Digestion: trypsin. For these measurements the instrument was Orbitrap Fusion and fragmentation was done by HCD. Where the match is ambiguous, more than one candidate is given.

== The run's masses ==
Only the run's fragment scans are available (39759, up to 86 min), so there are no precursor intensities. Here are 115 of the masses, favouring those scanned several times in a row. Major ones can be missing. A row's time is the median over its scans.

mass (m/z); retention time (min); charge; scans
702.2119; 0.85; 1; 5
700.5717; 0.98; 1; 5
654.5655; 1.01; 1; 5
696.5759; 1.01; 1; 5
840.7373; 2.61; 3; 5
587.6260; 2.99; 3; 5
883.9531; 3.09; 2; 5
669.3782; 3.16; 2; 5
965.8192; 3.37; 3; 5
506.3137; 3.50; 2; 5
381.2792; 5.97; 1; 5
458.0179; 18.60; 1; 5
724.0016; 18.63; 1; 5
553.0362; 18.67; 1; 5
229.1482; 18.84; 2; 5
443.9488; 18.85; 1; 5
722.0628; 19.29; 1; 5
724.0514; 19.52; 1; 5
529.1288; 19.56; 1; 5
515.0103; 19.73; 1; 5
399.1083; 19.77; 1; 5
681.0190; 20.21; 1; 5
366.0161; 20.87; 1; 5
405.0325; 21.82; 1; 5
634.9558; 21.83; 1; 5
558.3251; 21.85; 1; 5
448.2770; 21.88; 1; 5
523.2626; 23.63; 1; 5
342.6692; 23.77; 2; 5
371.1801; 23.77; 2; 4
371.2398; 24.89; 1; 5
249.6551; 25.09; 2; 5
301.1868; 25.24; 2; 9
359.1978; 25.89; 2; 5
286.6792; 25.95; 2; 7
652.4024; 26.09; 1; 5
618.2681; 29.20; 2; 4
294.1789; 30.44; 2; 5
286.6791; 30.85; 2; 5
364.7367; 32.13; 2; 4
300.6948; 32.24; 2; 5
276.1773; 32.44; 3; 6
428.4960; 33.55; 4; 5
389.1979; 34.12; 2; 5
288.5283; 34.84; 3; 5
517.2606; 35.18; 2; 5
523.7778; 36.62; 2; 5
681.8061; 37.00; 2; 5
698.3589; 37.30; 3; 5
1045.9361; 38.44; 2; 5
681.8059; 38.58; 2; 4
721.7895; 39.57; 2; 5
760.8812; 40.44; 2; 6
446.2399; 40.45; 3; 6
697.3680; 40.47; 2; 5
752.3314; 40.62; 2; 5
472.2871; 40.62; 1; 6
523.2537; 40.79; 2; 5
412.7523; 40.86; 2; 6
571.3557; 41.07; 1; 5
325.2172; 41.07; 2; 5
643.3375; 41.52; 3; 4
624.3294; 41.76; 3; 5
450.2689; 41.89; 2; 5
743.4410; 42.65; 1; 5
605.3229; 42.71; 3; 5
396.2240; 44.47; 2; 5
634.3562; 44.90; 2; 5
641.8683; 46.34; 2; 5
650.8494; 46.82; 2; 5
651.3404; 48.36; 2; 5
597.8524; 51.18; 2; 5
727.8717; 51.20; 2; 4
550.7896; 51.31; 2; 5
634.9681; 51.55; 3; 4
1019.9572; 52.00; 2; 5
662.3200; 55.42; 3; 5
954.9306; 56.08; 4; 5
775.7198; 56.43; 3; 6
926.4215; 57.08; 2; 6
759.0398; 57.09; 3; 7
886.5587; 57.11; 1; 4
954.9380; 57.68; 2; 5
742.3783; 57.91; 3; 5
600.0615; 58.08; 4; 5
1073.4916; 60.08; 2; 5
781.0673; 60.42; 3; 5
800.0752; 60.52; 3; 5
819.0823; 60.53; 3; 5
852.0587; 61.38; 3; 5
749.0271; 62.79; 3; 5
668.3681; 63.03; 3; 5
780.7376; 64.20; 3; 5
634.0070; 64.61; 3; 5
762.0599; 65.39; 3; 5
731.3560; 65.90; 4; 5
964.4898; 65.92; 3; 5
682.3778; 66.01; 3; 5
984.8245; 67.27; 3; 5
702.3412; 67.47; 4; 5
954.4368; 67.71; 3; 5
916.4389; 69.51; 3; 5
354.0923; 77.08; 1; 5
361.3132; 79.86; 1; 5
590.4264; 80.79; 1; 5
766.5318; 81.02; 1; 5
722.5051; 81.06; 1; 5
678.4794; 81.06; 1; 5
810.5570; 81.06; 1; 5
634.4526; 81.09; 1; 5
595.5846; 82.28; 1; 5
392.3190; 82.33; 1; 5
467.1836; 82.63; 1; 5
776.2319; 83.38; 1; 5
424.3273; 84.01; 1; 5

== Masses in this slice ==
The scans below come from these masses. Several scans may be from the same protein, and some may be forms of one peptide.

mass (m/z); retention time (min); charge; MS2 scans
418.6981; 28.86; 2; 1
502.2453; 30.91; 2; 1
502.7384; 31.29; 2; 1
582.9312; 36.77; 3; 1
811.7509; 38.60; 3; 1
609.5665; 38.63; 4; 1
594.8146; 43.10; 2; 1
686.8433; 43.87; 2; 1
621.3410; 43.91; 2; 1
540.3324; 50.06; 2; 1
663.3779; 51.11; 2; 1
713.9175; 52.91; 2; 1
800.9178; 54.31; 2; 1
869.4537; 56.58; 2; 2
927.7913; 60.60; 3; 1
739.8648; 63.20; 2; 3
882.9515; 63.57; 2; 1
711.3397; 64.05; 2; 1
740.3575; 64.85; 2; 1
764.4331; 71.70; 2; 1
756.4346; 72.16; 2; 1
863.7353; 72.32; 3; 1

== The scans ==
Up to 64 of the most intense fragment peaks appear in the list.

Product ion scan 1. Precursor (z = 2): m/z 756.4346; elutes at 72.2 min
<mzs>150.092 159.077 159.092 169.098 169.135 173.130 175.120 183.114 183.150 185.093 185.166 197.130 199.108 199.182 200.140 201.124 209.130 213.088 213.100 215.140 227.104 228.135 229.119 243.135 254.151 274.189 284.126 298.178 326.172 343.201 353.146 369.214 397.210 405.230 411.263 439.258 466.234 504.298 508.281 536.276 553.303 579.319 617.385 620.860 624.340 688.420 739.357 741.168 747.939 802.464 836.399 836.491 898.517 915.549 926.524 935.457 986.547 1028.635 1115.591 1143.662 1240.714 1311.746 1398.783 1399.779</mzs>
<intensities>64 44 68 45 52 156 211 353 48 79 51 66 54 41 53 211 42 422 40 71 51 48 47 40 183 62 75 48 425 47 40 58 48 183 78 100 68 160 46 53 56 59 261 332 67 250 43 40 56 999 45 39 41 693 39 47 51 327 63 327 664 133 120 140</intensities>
Assignments: y1 +R (175.120); y2 +V (274.189); y3 +M (405.230); y4 +V (504.298); y5 +L (617.385); y6 +A (688.420); y7 +N (802.464); y8 +L (915.549); y9 +L (1028.635); y10 +D (1143.662); y11 +P (1240.714); y11++ (620.860); y12 +A (1311.746); y13 +S (1398.783); b2 +IS (201.124); b4 +AP (369.214); y8-NH3 (898.517); b2-H2O (183.114); b3-H2O (254.151); b5-H2O (466.234); b6-H2O (579.319); a2 (173.130); internal SA (159.077); internal AP (169.098); internal PD-CO (185.093); internal LN-CO (200.140); internal PD (213.088); internal LN (228.135); internal DL (229.119); internal APD (284.126); internal PDL (326.172); internal APDL (397.210); internal PDLL (439.258); internal PDLLN (553.303); internal PDLLNA (624.340); y13 isotope (1399.779)
Putative IDs: {"ISAPDLLNALVMVR": "high"}

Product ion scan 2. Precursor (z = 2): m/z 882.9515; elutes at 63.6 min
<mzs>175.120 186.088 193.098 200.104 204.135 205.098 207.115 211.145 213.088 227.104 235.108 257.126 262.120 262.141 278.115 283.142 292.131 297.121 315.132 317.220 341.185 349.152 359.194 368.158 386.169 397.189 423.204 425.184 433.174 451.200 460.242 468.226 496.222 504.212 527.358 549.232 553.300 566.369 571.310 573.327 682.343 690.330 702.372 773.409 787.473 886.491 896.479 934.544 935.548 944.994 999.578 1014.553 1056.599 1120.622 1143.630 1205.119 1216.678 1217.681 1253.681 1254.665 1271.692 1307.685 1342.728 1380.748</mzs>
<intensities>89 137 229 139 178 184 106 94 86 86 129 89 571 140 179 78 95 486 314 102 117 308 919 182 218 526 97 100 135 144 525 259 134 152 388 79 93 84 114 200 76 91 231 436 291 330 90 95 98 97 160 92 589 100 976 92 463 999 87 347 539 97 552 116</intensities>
Assignments: y2 +GK (204.135); y3 +I (317.220); y5 +PL (527.358); y7 +PY (787.473); y8 +F (934.544); y11 +PAN (1216.678); b3 +EGQ (315.132); b4 +A (386.169); b5 +Y (549.232); b3-H2O (297.121); b4-H2O (368.158); y8 isotope (935.548)
Putative IDs: {"EGQAYPANFPYPLIGK": "high"}

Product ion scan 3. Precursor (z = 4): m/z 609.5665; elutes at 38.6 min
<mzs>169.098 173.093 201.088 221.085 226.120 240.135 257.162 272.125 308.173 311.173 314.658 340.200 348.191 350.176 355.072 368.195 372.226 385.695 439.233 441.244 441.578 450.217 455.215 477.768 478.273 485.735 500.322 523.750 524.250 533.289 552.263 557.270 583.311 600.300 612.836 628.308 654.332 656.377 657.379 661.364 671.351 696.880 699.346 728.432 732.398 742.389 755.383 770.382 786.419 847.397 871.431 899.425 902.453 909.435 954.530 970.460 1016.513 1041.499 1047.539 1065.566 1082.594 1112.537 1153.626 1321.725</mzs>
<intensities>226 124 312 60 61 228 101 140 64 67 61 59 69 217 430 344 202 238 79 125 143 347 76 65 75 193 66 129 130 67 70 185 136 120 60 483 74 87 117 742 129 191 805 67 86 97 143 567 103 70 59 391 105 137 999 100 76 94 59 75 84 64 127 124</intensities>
Assignments: y3 +PQK (372.226); y4 +K (500.322); y6 +VE (728.432); y8 +PE (954.530); y8++ (477.768); y9 +Q (1082.594); y10 +A (1153.626); y11++ +A (612.836); y12 +P (1321.725); y12++ (661.364); y12+++ (441.244); y13++ +A (696.880); y14++ +A (732.398); b5 (557.270); b6 +A (628.308); b6++ (314.658); b7 +A (699.346); b7++ (350.176); b8 +A (770.382); b8++ (385.695); b9 +E (899.425); b9++ (450.217); b10 +A (970.460); b10++ (485.735); b11 +A (1041.499); b12 +A (1112.537); y2-H2O (257.162); y9-NH3 (1065.566); y9-NH3++ (533.289); a7 (671.351); a8 (742.389); a9 (871.431); internal AP (169.098); internal AE-CO (173.093); internal AE (201.088); internal QP (226.120); internal AAP (240.135); internal AEA (272.125); internal AAAP (311.173); internal PAAQ (368.195); internal PEVE (455.215); internal PEVEK (583.311); y12+++ isotope (441.578); y8++ isotope (478.273)
Putative IDs: {"RAEAEAAAEAAAPAAQPEVEKPQK selected as M+2": "high"}

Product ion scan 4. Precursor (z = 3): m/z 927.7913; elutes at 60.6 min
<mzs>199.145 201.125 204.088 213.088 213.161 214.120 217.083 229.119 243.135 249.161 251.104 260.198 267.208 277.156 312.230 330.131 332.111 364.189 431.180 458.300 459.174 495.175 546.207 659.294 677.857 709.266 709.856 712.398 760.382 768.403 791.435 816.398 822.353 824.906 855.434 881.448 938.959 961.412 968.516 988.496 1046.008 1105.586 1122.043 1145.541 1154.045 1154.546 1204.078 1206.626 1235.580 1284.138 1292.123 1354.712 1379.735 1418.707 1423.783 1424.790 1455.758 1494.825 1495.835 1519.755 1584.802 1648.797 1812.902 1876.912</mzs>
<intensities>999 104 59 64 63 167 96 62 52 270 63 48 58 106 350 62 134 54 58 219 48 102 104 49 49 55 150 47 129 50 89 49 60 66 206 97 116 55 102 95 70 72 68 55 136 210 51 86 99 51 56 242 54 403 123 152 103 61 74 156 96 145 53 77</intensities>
Assignments: y2 +IK (260.198); y4 +PT (458.300); y6 +YM(+15.99) (768.403); y7 +S (855.434); y8 +I (968.516); y9 +H (1105.586); y10 +T (1206.626); y12 +PD (1418.707); y12++ (709.856); y13 +T (1519.755); y13++ (760.382); y14 +E (1648.797); y14++ (824.906); y15++ +I (881.448); y16 +D (1876.912); y16++ (938.959); y17++ +V (988.496); y18++ +D (1046.008); y20++ +SE (1154.045); y21++ +Y (1235.580); y22++ +L (1292.123); b2 +VV (199.145); b3 +L (312.230); y7-CH4SO (791.435); y12-CH4SO (1354.712); y12-CH4SO++ (677.857); y13-CH4SO (1455.758); y14-CH4SO (1584.802); y14-NH3++ (816.398); y16-CH4SO (1812.902); y20-CH4SO++ (1122.043); y20-NH3++ (1145.541); internal IS (201.125); internal PD (213.088); internal VL (213.161); internal SE (217.083); internal DI (229.119); internal IE (243.135); internal LY-CO (249.161); internal YS (251.104); internal LY (277.156); internal DVD (330.131); internal SED (332.111); internal LYS (364.189); internal SEDV (431.180); internal EDVD (459.174); internal YSED (495.175); y20++ isotope (1154.546)
Putative IDs: {"VVLYSEDVDIETPDTHISYM(+15.99)PTIK": "high"}

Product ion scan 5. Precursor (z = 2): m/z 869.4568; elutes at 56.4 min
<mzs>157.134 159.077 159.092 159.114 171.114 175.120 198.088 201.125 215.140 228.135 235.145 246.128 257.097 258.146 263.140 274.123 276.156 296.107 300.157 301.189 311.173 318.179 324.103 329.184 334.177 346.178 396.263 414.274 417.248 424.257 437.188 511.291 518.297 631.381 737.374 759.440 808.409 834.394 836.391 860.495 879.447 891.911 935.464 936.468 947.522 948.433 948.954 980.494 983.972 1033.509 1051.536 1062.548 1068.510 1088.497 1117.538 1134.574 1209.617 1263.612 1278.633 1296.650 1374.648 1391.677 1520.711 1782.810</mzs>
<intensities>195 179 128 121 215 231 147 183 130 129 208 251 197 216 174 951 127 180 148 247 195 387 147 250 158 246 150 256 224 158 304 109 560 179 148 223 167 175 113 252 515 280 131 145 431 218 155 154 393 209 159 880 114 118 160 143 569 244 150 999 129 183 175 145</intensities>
Assignments: y3 +GNK (318.179); y4 +V (417.248); y5 +T (518.297); y6 +I (631.381); y8 +GA (759.440); y9 +T (860.495); y10 +S (947.522); y11 +D (1062.548); y12 +F (1209.617); y13 +S (1296.650); b2 +LG (171.114); b4 +TG (329.184); y13-H2O (1278.633); b4-H2O (311.173); b5-H2O (424.257); b6-H2O (511.291); a4 (301.189); internal GLS (258.146)
Putative IDs: {"LGTGLSFDSTGAITVGNK": "high"}

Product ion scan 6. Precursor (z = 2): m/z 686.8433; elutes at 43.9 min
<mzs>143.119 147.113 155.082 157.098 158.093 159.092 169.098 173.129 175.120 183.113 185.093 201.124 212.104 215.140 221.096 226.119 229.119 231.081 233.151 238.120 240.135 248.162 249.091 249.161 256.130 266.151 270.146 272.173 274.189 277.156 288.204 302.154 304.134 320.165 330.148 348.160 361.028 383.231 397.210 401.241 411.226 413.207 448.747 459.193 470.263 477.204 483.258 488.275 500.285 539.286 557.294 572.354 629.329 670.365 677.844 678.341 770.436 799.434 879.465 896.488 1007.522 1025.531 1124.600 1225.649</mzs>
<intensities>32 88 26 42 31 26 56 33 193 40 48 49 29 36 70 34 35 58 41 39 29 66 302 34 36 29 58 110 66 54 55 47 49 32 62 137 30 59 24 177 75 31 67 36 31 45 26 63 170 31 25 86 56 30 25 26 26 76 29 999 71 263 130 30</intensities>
Assignments: y1 +R (175.120); y2 +V (274.189); y4 +PE (500.285); y5 +E (629.329); y7 +GL (799.434); y8 +P (896.488); y8++ (448.747); y9 +E (1025.531); y10 +V (1124.600); y11 +T (1225.649); b2 +M(+15.99)T (249.091); b3 +V (348.160); b4 +E (477.204); y1-NH3 (158.093); y4-NH3 (483.258); y8-NH3 (879.465); y9-H2O (1007.522); b2-CH4SO (185.093); b2-H2O (231.081); b3-H2O (330.148); b4-CH4SO (413.207); b4-H2O (459.193); a2 (221.096); a3 (320.165); prec-H2O++ (677.844); internal PG (155.082); internal TV-CO (173.129); internal TV-H2O (183.113); internal TV (201.124); internal VE (229.119); internal EPGL (397.210); prec-H2O++ isotope (678.341)
Putative IDs: {"M(+15.99)TVEPGLEPEVR": "high"}

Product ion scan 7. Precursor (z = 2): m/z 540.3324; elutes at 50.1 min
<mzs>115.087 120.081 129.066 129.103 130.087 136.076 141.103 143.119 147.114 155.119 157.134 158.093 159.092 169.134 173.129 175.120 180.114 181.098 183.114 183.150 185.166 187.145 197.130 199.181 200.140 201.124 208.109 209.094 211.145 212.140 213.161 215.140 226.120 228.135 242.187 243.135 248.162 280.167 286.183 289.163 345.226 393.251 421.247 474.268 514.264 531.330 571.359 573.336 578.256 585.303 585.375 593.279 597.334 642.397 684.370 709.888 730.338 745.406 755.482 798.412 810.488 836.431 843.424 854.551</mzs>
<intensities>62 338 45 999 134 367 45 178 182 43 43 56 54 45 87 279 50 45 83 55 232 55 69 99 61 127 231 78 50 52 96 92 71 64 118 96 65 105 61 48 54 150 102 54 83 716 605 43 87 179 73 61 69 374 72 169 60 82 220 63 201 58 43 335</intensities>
Assignments: y1 +R (175.120); y5 (571.359); y5++ (286.183); y6 +A (642.397); y7 +L (755.482); y8 +V (854.551); b2 +QP (226.120); y1-NH3 (158.093); b2-H2O (208.109); b2-NH3 (209.094); b4-NH3 (421.247); prec-H2O++ (531.330)
Putative IDs: {"QPVLAPISVR": "high"}

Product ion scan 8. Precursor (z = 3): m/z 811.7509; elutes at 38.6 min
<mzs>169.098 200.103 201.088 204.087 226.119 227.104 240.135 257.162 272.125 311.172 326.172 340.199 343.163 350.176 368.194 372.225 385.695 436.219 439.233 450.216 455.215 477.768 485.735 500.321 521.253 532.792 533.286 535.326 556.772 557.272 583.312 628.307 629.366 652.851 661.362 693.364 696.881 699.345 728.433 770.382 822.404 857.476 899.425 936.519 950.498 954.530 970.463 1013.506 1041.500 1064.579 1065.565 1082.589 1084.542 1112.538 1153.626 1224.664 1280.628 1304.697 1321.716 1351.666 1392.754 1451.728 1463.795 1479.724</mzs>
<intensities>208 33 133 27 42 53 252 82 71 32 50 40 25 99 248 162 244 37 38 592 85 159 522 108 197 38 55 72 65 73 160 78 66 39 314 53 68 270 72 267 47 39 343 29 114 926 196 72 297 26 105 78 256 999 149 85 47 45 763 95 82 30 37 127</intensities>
Assignments: y3 +PQK (372.225); y4 +K (500.321); y5 +E (629.366); y6 +V (728.433); y7 +E (857.476); y8 +P (954.530); y8++ (477.768); y9 +Q (1082.589); y10 +A (1153.626); y11 +A (1224.664); y12 +P (1321.716); y12++ (661.362); y13 +A (1392.754); y13++ (696.881); y14 +A (1463.795); b5 (557.272); b6 +A (628.307); b7 +A (699.345); b7++ (350.176); b8 +A (770.382); b8++ (385.695); b9 +E (899.425); b9++ (450.216); b10 +A (970.463); b10++ (485.735); b11 +A (1041.500); b11++ (521.253); b12 +A (1112.538); b12++ (556.772); b14 +PA (1280.628); b15 +A (1351.666); b16 +Q (1479.724); y2-H2O (257.162); y8-H2O (936.519); y9-H2O (1064.579); y9-NH3 (1065.565); y9-H2O++ (532.792); y9-NH3++ (533.286); y12-NH3 (1304.697); y12-NH3++ (652.851); a11 (1013.506); a12 (1084.542); a16 (1451.728); internal AP (169.098); internal AQ (200.103); internal AE (201.088); internal QP (226.119); internal PE (227.104); internal AAP (240.135); internal AEA (272.125); internal AAAP (311.172); internal PEV (326.172); internal AEAA (343.163); internal PAAQ (368.194); internal PEVE (455.215); internal PEVEK (583.312)
Putative IDs: {"RAEAEAAAEAAAPAAQPEVEKPQK": "high"}

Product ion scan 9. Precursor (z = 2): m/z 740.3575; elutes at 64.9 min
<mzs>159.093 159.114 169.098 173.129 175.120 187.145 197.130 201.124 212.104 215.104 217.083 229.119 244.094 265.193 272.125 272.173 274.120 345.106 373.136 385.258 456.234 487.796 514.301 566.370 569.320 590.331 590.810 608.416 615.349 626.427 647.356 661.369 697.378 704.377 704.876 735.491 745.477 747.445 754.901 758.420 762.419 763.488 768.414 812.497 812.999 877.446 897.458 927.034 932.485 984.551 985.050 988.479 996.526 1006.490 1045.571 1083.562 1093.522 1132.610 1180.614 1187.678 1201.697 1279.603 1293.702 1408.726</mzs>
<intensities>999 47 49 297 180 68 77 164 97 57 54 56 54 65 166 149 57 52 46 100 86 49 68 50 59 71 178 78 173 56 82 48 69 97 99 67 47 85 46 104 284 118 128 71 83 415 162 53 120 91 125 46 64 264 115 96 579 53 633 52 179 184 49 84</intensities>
Assignments: y1 +R (175.120); y2 +P (272.173); y3 +L (385.258); y4 +E (514.301); y5 +T (615.349); y6 +F (762.419); y7 +N(+0.98) (877.446); y8 +E (1006.490); y9 +S (1093.522); y10 +W (1279.603); b2 +SL (201.124); y8-H2O (988.479); a2 (173.129); internal SE (217.083); internal WS (274.120); imm. W (159.093)
Putative IDs: {"SLWSEN(+0.98)FTELPR": "high"}

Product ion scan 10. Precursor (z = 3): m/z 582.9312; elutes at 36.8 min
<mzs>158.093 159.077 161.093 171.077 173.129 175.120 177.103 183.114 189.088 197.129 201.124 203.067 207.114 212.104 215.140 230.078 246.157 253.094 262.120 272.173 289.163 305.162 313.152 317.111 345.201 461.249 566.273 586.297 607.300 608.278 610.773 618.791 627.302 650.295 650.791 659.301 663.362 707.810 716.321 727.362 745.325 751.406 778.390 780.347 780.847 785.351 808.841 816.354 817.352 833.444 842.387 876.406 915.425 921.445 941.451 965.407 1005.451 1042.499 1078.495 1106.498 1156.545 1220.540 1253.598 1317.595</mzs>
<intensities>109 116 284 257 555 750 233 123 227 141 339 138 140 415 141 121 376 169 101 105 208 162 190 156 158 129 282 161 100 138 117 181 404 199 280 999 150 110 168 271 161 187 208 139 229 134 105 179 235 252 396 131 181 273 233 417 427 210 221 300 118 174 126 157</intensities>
Assignments: y1 +R (175.120); y5 (727.362); y6 +D (842.387); y7 +Y (1005.451); y8 +T (1106.498); y9 +N (1220.540); y9++ (610.773); y10 +P (1317.595); y10++ (659.301); y11++ +N (716.321); y13++ +SD (817.352); b2 +IS (201.124); y1-NH3 (158.093); y5-CH4SO (663.362); y6-CH4SO (778.390); y7-CH4SO (941.451); y8-CH4SO (1042.499); y9-CH4SO (1156.545); y10-CH4SO (1253.598); y10-CH4SO++ (627.302); y10-H2O++ (650.295); y10-NH3++ (650.791); y11-NH3++ (707.810); y13-CH4SO++ (785.351); y13-NH3++ (808.841); b2-H2O (183.114); a2 (173.129); internal PNT (313.152); internal SDN (317.111)
Putative IDs: {"ISDNPNTYDYM(+15.99)NKR": "high"}

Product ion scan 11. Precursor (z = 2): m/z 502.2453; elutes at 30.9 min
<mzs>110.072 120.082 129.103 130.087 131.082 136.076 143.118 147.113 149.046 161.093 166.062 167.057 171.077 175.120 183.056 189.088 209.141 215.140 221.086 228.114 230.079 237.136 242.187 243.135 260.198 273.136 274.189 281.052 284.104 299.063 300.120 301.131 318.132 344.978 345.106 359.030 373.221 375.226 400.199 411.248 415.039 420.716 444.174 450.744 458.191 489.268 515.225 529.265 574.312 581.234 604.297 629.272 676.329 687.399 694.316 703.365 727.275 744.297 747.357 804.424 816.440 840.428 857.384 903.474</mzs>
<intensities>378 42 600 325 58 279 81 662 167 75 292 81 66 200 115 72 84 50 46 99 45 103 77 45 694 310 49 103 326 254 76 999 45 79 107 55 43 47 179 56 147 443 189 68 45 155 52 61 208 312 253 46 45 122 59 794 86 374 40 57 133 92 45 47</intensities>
Assignments: y1 +K (147.113); y2 +L (260.198); y3 +D (375.226); y4 +N (489.268); y5 +D (604.297); y6 +V (703.365); y7 +H (840.428); y7++ (420.716); b2 +YH (301.131); b3 +V (400.199); b4 +D (515.225); b5 +N (629.272); b6 +D (744.297); b7 +L (857.384); y1-H2O (129.103); y1-NH3 (130.087); y2-H2O (242.187); b6-NH3 (727.275); a2 (273.136); internal HV-CO (209.141); internal DN (230.079); internal HV (237.136); internal DND (345.106); internal VDND (444.174); internal DNDL (458.191); imm. H (110.072); imm. Y (136.076)
Putative IDs: {"YHVDNDLK": "high"}

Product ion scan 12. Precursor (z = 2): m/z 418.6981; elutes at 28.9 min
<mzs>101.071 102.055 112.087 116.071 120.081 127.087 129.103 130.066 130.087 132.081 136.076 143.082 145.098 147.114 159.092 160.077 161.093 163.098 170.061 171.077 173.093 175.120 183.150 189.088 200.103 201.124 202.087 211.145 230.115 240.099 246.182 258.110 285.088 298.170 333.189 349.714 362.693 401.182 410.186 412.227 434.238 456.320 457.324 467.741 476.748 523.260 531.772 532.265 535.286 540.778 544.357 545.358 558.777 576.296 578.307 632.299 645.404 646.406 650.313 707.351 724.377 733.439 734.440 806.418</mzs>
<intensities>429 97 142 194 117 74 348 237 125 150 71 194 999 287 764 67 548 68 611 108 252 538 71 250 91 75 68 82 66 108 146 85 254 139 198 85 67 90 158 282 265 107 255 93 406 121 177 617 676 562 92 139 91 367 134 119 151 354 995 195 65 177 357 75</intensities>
Assignments: y1 +R (175.120); y3 +GT (333.189); y4 +T (434.238); y5 +T (535.286); y6 +D (650.313); y6-H2O (632.299); prec-NH3++ (410.186); imm. R-NH3 (112.087); imm. W (159.092)
Putative IDs: {"WDTTGTR": "high"}

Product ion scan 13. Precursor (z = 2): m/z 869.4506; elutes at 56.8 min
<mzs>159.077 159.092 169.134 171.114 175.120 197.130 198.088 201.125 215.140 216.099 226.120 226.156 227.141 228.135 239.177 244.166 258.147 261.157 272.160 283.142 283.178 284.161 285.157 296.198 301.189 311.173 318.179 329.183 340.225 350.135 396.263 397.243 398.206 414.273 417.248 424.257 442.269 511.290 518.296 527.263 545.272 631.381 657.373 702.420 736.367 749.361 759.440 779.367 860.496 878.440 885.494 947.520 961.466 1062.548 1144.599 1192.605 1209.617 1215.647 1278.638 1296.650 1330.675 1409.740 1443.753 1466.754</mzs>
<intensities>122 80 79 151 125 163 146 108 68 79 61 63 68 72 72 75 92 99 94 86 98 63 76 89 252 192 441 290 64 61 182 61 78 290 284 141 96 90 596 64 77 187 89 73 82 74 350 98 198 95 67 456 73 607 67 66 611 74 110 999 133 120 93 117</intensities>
Same precursor as scan 5 and at about the same time. Shared peaks include that scan's y5, y6, y8, y9, y10, y11, y12 and y13.
Assignments: y2 +NK (261.157); y3 +G (318.179); y4 +V (417.248); y5 +T (518.296); y6 +I (631.381); y7 +A (702.420); y8 +G (759.440); y9 +T (860.496); y10 +S (947.520); y11 +D (1062.548); y12 +F (1209.617); y13 +S (1296.650); y14 +L (1409.740); y15 +G (1466.754); b2 +LG (171.114); b3 +T (272.160); b4 +G (329.183); b5 +L (442.269); y13-H2O (1278.638); b4-H2O (311.173); b5-H2O (424.257); b6-H2O (511.290); b10-H2O (961.466); a3 (244.166); a4 (301.189); a5 (414.273); internal GT (159.077); internal IT-H2O (197.130); internal GTG-H2O (198.088); internal LS (201.125); internal IT (215.140); internal GTG (216.099); internal GLS (258.147); internal SFD (350.135)
Putative IDs: {"LGTGLSFDSTGAITVGNK": "high"}

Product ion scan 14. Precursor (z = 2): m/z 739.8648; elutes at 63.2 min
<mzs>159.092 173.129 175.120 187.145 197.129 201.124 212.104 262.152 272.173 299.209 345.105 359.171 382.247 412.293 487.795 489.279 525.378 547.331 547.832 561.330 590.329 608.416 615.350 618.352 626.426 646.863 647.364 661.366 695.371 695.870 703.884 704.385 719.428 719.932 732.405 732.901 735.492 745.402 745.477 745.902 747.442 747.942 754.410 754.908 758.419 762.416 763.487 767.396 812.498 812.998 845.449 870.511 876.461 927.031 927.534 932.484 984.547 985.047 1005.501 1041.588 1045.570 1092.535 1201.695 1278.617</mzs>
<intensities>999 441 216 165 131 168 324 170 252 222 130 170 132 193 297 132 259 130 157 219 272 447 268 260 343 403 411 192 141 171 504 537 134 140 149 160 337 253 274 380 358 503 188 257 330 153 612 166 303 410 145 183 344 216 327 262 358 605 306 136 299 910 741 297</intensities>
Compared with scan 9, the neutral mass is about 0.99 Da lighter. Shared peaks include scan 9's b2, y1, y2, y5 and y6. Moved by the same mass: scan 9's y7 to 876.461, y8 to 1005.501, y9 to 1092.535, y10 to 1278.617.
Assignments: y1 +R (175.120); y2 +P (272.173); y5 +TEL (615.350); y6 +F (762.416); y7 +N (876.461); y8 +E (1005.501); y9 +S (1092.535); y10 +W (1278.617); b2 +SL (201.124); a2 (173.129); imm. W (159.092)
Putative IDs: {"SLWSENFTELPR": "high"}

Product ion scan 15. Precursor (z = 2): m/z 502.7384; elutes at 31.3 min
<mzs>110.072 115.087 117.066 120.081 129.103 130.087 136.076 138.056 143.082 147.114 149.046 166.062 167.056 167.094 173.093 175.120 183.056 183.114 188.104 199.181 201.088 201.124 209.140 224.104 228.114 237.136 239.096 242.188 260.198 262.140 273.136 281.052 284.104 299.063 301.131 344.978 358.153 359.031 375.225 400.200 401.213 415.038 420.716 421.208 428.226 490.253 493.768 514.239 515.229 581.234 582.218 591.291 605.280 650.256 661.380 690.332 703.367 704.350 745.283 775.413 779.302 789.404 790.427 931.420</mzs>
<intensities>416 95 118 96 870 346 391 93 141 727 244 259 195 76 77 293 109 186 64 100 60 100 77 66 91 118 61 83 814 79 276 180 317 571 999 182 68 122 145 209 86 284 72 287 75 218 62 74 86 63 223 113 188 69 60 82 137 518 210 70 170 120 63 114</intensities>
Relative to scan 11, the neutral mass is about 0.99 Da heavier. The peaks in common include scan 11's b2, b3, b4, y1, y2 and y3. Moved by the same mass, divided by the ion's charge: that scan's b6 to 745.283, y4 to 490.253, y5 to 605.280, y6 to 704.350, y7++ to 421.208.
Assignments: y1 +K (147.114); y2 +L (260.198); y3 +D (375.225); y4 +N(+0.98) (490.253); y5 +D (605.280); y6 +V (704.350); y7++ +H (421.208); b2 +YH (301.131); b3 +V (400.200); b4 +D (515.229); b6 +N(+0.98)D (745.283); y1-H2O (129.103); y1-NH3 (130.087); y2-H2O (242.188); a2 (273.136); internal HV-CO (209.140); internal HV (237.136); imm. H (110.072); imm. Y (136.076)
Putative IDs: {"YHVDN(+0.98)DLK": "high"}

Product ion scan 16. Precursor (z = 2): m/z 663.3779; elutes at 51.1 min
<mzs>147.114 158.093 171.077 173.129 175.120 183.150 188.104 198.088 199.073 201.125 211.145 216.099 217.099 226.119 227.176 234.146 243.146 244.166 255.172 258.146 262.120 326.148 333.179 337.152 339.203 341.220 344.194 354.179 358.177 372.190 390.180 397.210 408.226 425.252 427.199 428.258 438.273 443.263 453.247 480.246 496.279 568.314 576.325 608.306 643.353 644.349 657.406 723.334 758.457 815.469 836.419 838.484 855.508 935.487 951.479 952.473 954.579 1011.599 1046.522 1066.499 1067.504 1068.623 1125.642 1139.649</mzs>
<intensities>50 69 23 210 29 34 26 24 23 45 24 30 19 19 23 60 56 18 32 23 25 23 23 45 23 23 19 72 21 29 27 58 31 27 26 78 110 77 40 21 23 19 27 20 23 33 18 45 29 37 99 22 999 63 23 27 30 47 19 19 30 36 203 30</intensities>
Assignments: y1 +R (175.120); y5 (657.406); y6 +T (758.457); y7 +P (855.508); y7++ (428.258); y8 +V (954.579); y9 +G (1011.599); y10 +G (1068.623); y11 +G (1125.642); b2 +SL (201.125); b3 +G (258.146); b5 +GG (372.190); b7 +VP (568.314); y1-NH3 (158.093); y7-NH3 (838.484); b5-H2O (354.179); b6-H2O (453.247); a2 (173.129); a5 (344.194); internal LL (227.176); internal TQQ (358.177)
Putative IDs: {"SLGGGVPTQQLLR": "high"}

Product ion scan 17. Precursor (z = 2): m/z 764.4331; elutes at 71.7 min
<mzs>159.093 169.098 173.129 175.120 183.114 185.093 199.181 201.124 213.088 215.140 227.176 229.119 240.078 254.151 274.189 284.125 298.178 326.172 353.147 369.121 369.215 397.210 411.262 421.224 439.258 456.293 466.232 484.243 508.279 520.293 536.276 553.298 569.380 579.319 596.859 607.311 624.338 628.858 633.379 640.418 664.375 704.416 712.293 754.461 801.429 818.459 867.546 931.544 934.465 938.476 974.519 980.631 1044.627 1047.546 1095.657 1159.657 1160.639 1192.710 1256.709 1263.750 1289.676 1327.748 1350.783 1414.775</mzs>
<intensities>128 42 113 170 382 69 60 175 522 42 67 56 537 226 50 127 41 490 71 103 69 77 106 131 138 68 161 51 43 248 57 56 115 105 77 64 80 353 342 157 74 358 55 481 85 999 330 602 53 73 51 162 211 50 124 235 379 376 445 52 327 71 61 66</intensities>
Relative to scan 1, the neutral mass is about 16.00 Da heavier. Recurring here: scan 1's b2, b4, y1 and y2. Moved by the same mass: that scan's y3 to 421.224, y4 to 520.293, y5 to 633.379, y6 to 704.416, y7 to 818.459.
Assignments: y1 +R (175.120); y2 +V (274.189); y3 +M(+15.99) (421.224); y4 +V (520.293); y5 +L (633.379); y6 +A (704.416); y7 +N (818.459); y8 +L (931.544); y9 +L (1044.627); y10 +D (1159.657); y11 +P (1256.709); y11++ (628.858); y12 +A (1327.748); y12++ (664.375); y13 +S (1414.775); b2 +IS (201.124); b4 +AP (369.215); b5 +D (484.243); y4-CH4SO (456.293); y5-CH4SO (569.380); y6-CH4SO (640.418); y7-CH4SO (754.461); y7-NH3 (801.429); y8-CH4SO (867.546); y9-CH4SO (980.631); y10-CH4SO (1095.657); y11-CH4SO (1192.710); y11-CH4SO++ (596.859); y12-CH4SO (1263.750); y13-CH4SO (1350.783); b2-H2O (183.114); b3-H2O (254.151); b5-H2O (466.232); b6-H2O (579.319); a2 (173.129); internal AP (169.098); internal PD-CO (185.093); internal LL-CO (199.181); internal PD (213.088); internal LL (227.176); internal DL (229.119); internal APD (284.125); internal PDL (326.172); internal APDL (397.210); internal PDLL (439.258); internal PDLLN (553.298); internal PDLLNA (624.338)
Putative IDs: {"ISAPDLLNALVM(+15.99)VR": "high"}

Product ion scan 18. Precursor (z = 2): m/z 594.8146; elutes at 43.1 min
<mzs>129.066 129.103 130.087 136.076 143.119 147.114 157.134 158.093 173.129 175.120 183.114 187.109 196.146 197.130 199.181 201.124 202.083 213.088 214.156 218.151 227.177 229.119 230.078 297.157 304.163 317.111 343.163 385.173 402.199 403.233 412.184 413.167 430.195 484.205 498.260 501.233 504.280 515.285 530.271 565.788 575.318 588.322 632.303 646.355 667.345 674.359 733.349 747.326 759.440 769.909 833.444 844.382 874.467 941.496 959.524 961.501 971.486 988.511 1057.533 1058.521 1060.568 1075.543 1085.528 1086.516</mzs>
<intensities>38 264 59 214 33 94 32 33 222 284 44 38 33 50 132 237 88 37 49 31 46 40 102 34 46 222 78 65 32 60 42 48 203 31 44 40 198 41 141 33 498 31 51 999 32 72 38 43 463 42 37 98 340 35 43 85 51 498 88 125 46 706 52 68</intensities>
Assignments: y1 +R (175.120); y2 +E (304.163); y3 +V (403.233); y4 +T (504.280); y5 +A (575.318); y6 +A (646.355); y7 +L (759.440); y8 +D (874.467); y9 +N (988.511); y10 +S (1075.543); b2 +IS (201.124); b4 +ND (430.195); y1-NH3 (158.093); y9-NH3 (971.486); y10-H2O (1057.533); y10-NH3 (1058.521); b2-H2O (183.114); b3-H2O (297.157); b4-H2O (412.184); b4-NH3 (413.167); b7-H2O (667.345); a2 (173.129); a4 (402.199); internal SN (202.083); internal DL (229.119); internal ND (230.078); internal SND (317.111); internal NDL (343.163)
Putative IDs: {"ISNDLAATVER": "high"}

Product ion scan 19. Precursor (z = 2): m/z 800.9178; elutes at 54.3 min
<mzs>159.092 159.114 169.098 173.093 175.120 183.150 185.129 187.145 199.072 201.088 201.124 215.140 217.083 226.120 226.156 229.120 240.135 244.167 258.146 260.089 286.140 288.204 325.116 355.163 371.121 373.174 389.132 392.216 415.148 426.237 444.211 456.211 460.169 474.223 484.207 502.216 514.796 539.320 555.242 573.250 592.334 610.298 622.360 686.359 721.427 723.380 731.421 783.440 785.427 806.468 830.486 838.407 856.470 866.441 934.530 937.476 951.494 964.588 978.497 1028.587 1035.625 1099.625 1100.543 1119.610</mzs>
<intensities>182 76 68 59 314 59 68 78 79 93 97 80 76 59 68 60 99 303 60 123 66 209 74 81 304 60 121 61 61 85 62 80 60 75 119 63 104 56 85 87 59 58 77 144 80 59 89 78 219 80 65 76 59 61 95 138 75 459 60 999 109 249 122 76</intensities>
Assignments: y2 +PK (244.167); y6 (731.421); y7 +V (830.486); y9 +PT (1028.587); y9++ (514.796); y10 +A (1099.625); b2 +ES (217.083); b4 +GD (389.132); b5 +L (502.216); b6 +A (573.250); y2-H2O (226.156); y9-CH4SO (964.588); y10-CH4SO (1035.625); b2-H2O (199.072); b4-H2O (371.121); b5-H2O (484.207); b6-H2O (555.242); a5 (474.223); internal SGD (260.089); internal GDL (286.140); internal SGDL (373.174); internal PTVQ (426.237); internal PTVQL (539.320); internal PTVQLM(+15.99) (686.359)
Putative IDs: {"ESGDLAPTVQLM(+15.99)VPK": "high"}

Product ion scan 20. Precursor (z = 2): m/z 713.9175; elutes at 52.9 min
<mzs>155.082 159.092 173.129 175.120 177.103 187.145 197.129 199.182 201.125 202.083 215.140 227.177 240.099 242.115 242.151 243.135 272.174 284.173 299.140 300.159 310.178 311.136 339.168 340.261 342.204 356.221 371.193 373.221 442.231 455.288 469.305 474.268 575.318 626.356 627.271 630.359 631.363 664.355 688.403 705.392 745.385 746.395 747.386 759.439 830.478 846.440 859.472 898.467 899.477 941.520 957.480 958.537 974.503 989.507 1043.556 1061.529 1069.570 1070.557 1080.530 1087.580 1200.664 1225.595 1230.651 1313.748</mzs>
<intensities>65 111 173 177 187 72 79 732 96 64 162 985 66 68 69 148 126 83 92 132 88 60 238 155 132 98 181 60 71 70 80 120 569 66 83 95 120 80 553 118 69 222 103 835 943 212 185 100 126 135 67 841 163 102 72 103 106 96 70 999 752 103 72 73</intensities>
Assignments: y1 +R (175.120); y2 +P (272.174); y3 +T (373.221); y4 +T (474.268); y5 +T (575.318); y6 +I (688.403); y7 +A (759.439); y8 +A (830.478); y9 +Q (958.537); y10 +E (1087.580); y11 +L (1200.664); y12 +L (1313.748); b2 +IL (227.177); b3 +L (340.261); b4 +E (469.305); y10-H2O (1069.570); y10-NH3 (1070.557); a2 (199.182); internal IT-CO (187.145); internal IT-H2O (197.129); internal IT (215.140); internal LE (243.135); internal TTP (300.159); internal LLE (356.221); internal LEQ (371.193); internal LEQA (442.231)
Putative IDs: {"ILLEQAAITTTPR": "high"}

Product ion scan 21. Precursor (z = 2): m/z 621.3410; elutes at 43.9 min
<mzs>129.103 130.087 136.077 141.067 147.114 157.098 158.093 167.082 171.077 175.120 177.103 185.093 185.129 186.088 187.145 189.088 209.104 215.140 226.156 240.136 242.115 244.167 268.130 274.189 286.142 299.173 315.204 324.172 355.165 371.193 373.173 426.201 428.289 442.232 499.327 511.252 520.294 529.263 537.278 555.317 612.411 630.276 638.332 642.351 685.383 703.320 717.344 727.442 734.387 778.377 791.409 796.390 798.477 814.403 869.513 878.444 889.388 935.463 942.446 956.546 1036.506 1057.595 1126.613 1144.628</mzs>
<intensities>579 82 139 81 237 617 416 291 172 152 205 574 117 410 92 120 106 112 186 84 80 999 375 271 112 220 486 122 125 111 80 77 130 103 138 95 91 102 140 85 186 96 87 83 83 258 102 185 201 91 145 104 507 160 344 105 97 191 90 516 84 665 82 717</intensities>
Assignments: y1 +K (147.114); y2 +P (244.167); y3 +A (315.204); y4 +I (428.289); y5 +A (499.327); y6 +L (612.411); y7 +D (727.442); y8 +A (798.477); y9 +A (869.513); y10 +S (956.546); y11 +T (1057.595); y12 +S (1144.628); b2 +PS (185.093); b3 +T (286.142); b4 +S (373.173); b7 +AAD (630.276); b9 +LA (814.403); y1-H2O (129.103); y1-NH3 (130.087); y2-H2O (226.156); y11-H2O++ (520.294); y12-H2O (1126.613); b2-H2O (167.082); b3-H2O (268.130); b4-H2O (355.165); b5-H2O (426.201); b9-H2O (796.390); a2 (157.098); internal ST-H2O (171.077); internal LA (185.129); internal ST (189.088); internal AADL (371.193)
Putative IDs: {"PSTSAADLAIAPK": "high"}

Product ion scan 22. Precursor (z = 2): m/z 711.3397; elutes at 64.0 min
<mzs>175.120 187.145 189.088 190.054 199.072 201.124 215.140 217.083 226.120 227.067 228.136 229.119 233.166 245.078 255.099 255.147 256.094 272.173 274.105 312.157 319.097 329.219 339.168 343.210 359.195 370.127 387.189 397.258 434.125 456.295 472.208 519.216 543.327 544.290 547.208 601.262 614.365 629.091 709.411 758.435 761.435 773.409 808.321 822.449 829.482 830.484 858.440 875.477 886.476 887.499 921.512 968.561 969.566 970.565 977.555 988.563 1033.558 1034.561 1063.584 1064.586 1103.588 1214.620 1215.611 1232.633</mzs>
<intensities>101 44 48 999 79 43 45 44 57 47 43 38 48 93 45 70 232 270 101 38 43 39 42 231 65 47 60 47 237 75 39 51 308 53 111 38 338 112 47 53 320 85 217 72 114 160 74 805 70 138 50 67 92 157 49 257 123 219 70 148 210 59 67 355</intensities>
Assignments: y1 +R (175.120); y2 +P (272.173); y3 +A (343.210); y4 +L (456.295); y5 +S (543.327); y6 +A (614.365); y7 +F (761.435); y8 +N (875.477); y9 +I (988.563); y10 +D (1103.588); y11 +E (1232.633); b1 +(+42.01)-M(+15.99) (190.054); b2 +E (319.097); b3 +D (434.125); b4 +I (547.208); b6 +NF (808.321); y2-NH3 (255.147); y11-H2O (1214.620); y11-NH3 (1215.611); b2-CH4SO (255.099); b3-CH4SO (370.127); a4 (519.216); internal SL (201.124); internal ED-H2O (227.067); internal IN (228.136); internal DI (229.119); internal ED (245.078); internal EDIN (472.208)
Putative IDs: {"(+42.01)-M(+15.99)EDINFASLAPR": "high"}
Probable second peptide in the scan: DTGIFLDLM(+15.99)HLK (2+, m/z 709.87): b2 (217.083); b3 (274.105); b4 (387.189); y3 (397.258); y4 (544.290)

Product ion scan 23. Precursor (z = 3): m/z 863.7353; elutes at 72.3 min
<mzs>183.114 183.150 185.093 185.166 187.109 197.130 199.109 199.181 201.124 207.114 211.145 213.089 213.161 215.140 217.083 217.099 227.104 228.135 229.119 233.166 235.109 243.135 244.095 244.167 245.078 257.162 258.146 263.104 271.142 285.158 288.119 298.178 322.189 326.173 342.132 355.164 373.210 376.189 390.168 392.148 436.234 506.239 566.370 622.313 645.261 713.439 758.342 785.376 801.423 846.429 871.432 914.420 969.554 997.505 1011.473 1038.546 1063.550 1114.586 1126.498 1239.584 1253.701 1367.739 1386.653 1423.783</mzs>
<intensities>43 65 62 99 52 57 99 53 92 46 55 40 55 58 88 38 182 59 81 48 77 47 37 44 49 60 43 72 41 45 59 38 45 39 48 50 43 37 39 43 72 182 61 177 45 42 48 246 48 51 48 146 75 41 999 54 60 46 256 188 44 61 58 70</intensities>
Assignments: y2 +FR (322.189); y3 +N (436.234); y4 +W (622.313); y5 +Y (785.376); y6 +E (914.420); y7 +P (1011.473); y7++ (506.239); y8 +D (1126.498); y9 +L (1239.584); y10 +F (1386.653); b2 +FD (263.104); b3 +E (392.148); b7-NH3 (758.342); a2 (235.109); internal DP-CO (185.093); internal VL-CO (185.166); internal PE-CO (199.109); internal LD-CO (201.124); internal DP (213.089); internal VL (213.161); internal DE-CO (217.083); internal PE (227.104); internal LN (228.135); internal LD (229.119); internal EN (244.095); internal DE (245.078); internal NGV (271.142); internal LDP (326.173); internal DPE (342.132); internal FLD (376.189); internal PEY (390.168)
Putative IDs: {"FDENGVLLNNSFLDPEYWNFR": "high"}

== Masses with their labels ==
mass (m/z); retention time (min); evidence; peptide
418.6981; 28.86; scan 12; WDTTGTR
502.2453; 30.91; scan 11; YHVDNDLK
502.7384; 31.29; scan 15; YHVDN(+0.98)DLK
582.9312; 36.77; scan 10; ISDNPNTYDYM(+15.99)NKR
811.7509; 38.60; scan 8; RAEAEAAAEAAAPAAQPEVEKPQK
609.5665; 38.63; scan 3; RAEAEAAAEAAAPAAQPEVEKPQK selected as M+2
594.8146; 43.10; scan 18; ISNDLAATVER
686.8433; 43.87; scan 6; M(+15.99)TVEPGLEPEVR
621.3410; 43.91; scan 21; PSTSAADLAIAPK
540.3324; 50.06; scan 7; QPVLAPISVR
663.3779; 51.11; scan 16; SLGGGVPTQQLLR
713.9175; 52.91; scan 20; ILLEQAAITTTPR
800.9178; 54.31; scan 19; ESGDLAPTVQLM(+15.99)VPK
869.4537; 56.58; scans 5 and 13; LGTGLSFDSTGAITVGNK
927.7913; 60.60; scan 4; VVLYSEDVDIETPDTHISYM(+15.99)PTIK
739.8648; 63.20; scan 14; SLWSENFTELPR
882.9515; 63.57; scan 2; EGQAYPANFPYPLIGK
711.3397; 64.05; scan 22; (+42.01)-M(+15.99)EDINFASLAPR
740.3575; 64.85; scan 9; SLWSEN(+0.98)FTELPR
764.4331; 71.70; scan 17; ISAPDLLNALVM(+15.99)VR
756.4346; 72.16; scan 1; ISAPDLLNALVMVR
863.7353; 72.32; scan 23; FDENGVLLNNSFLDPEYWNFR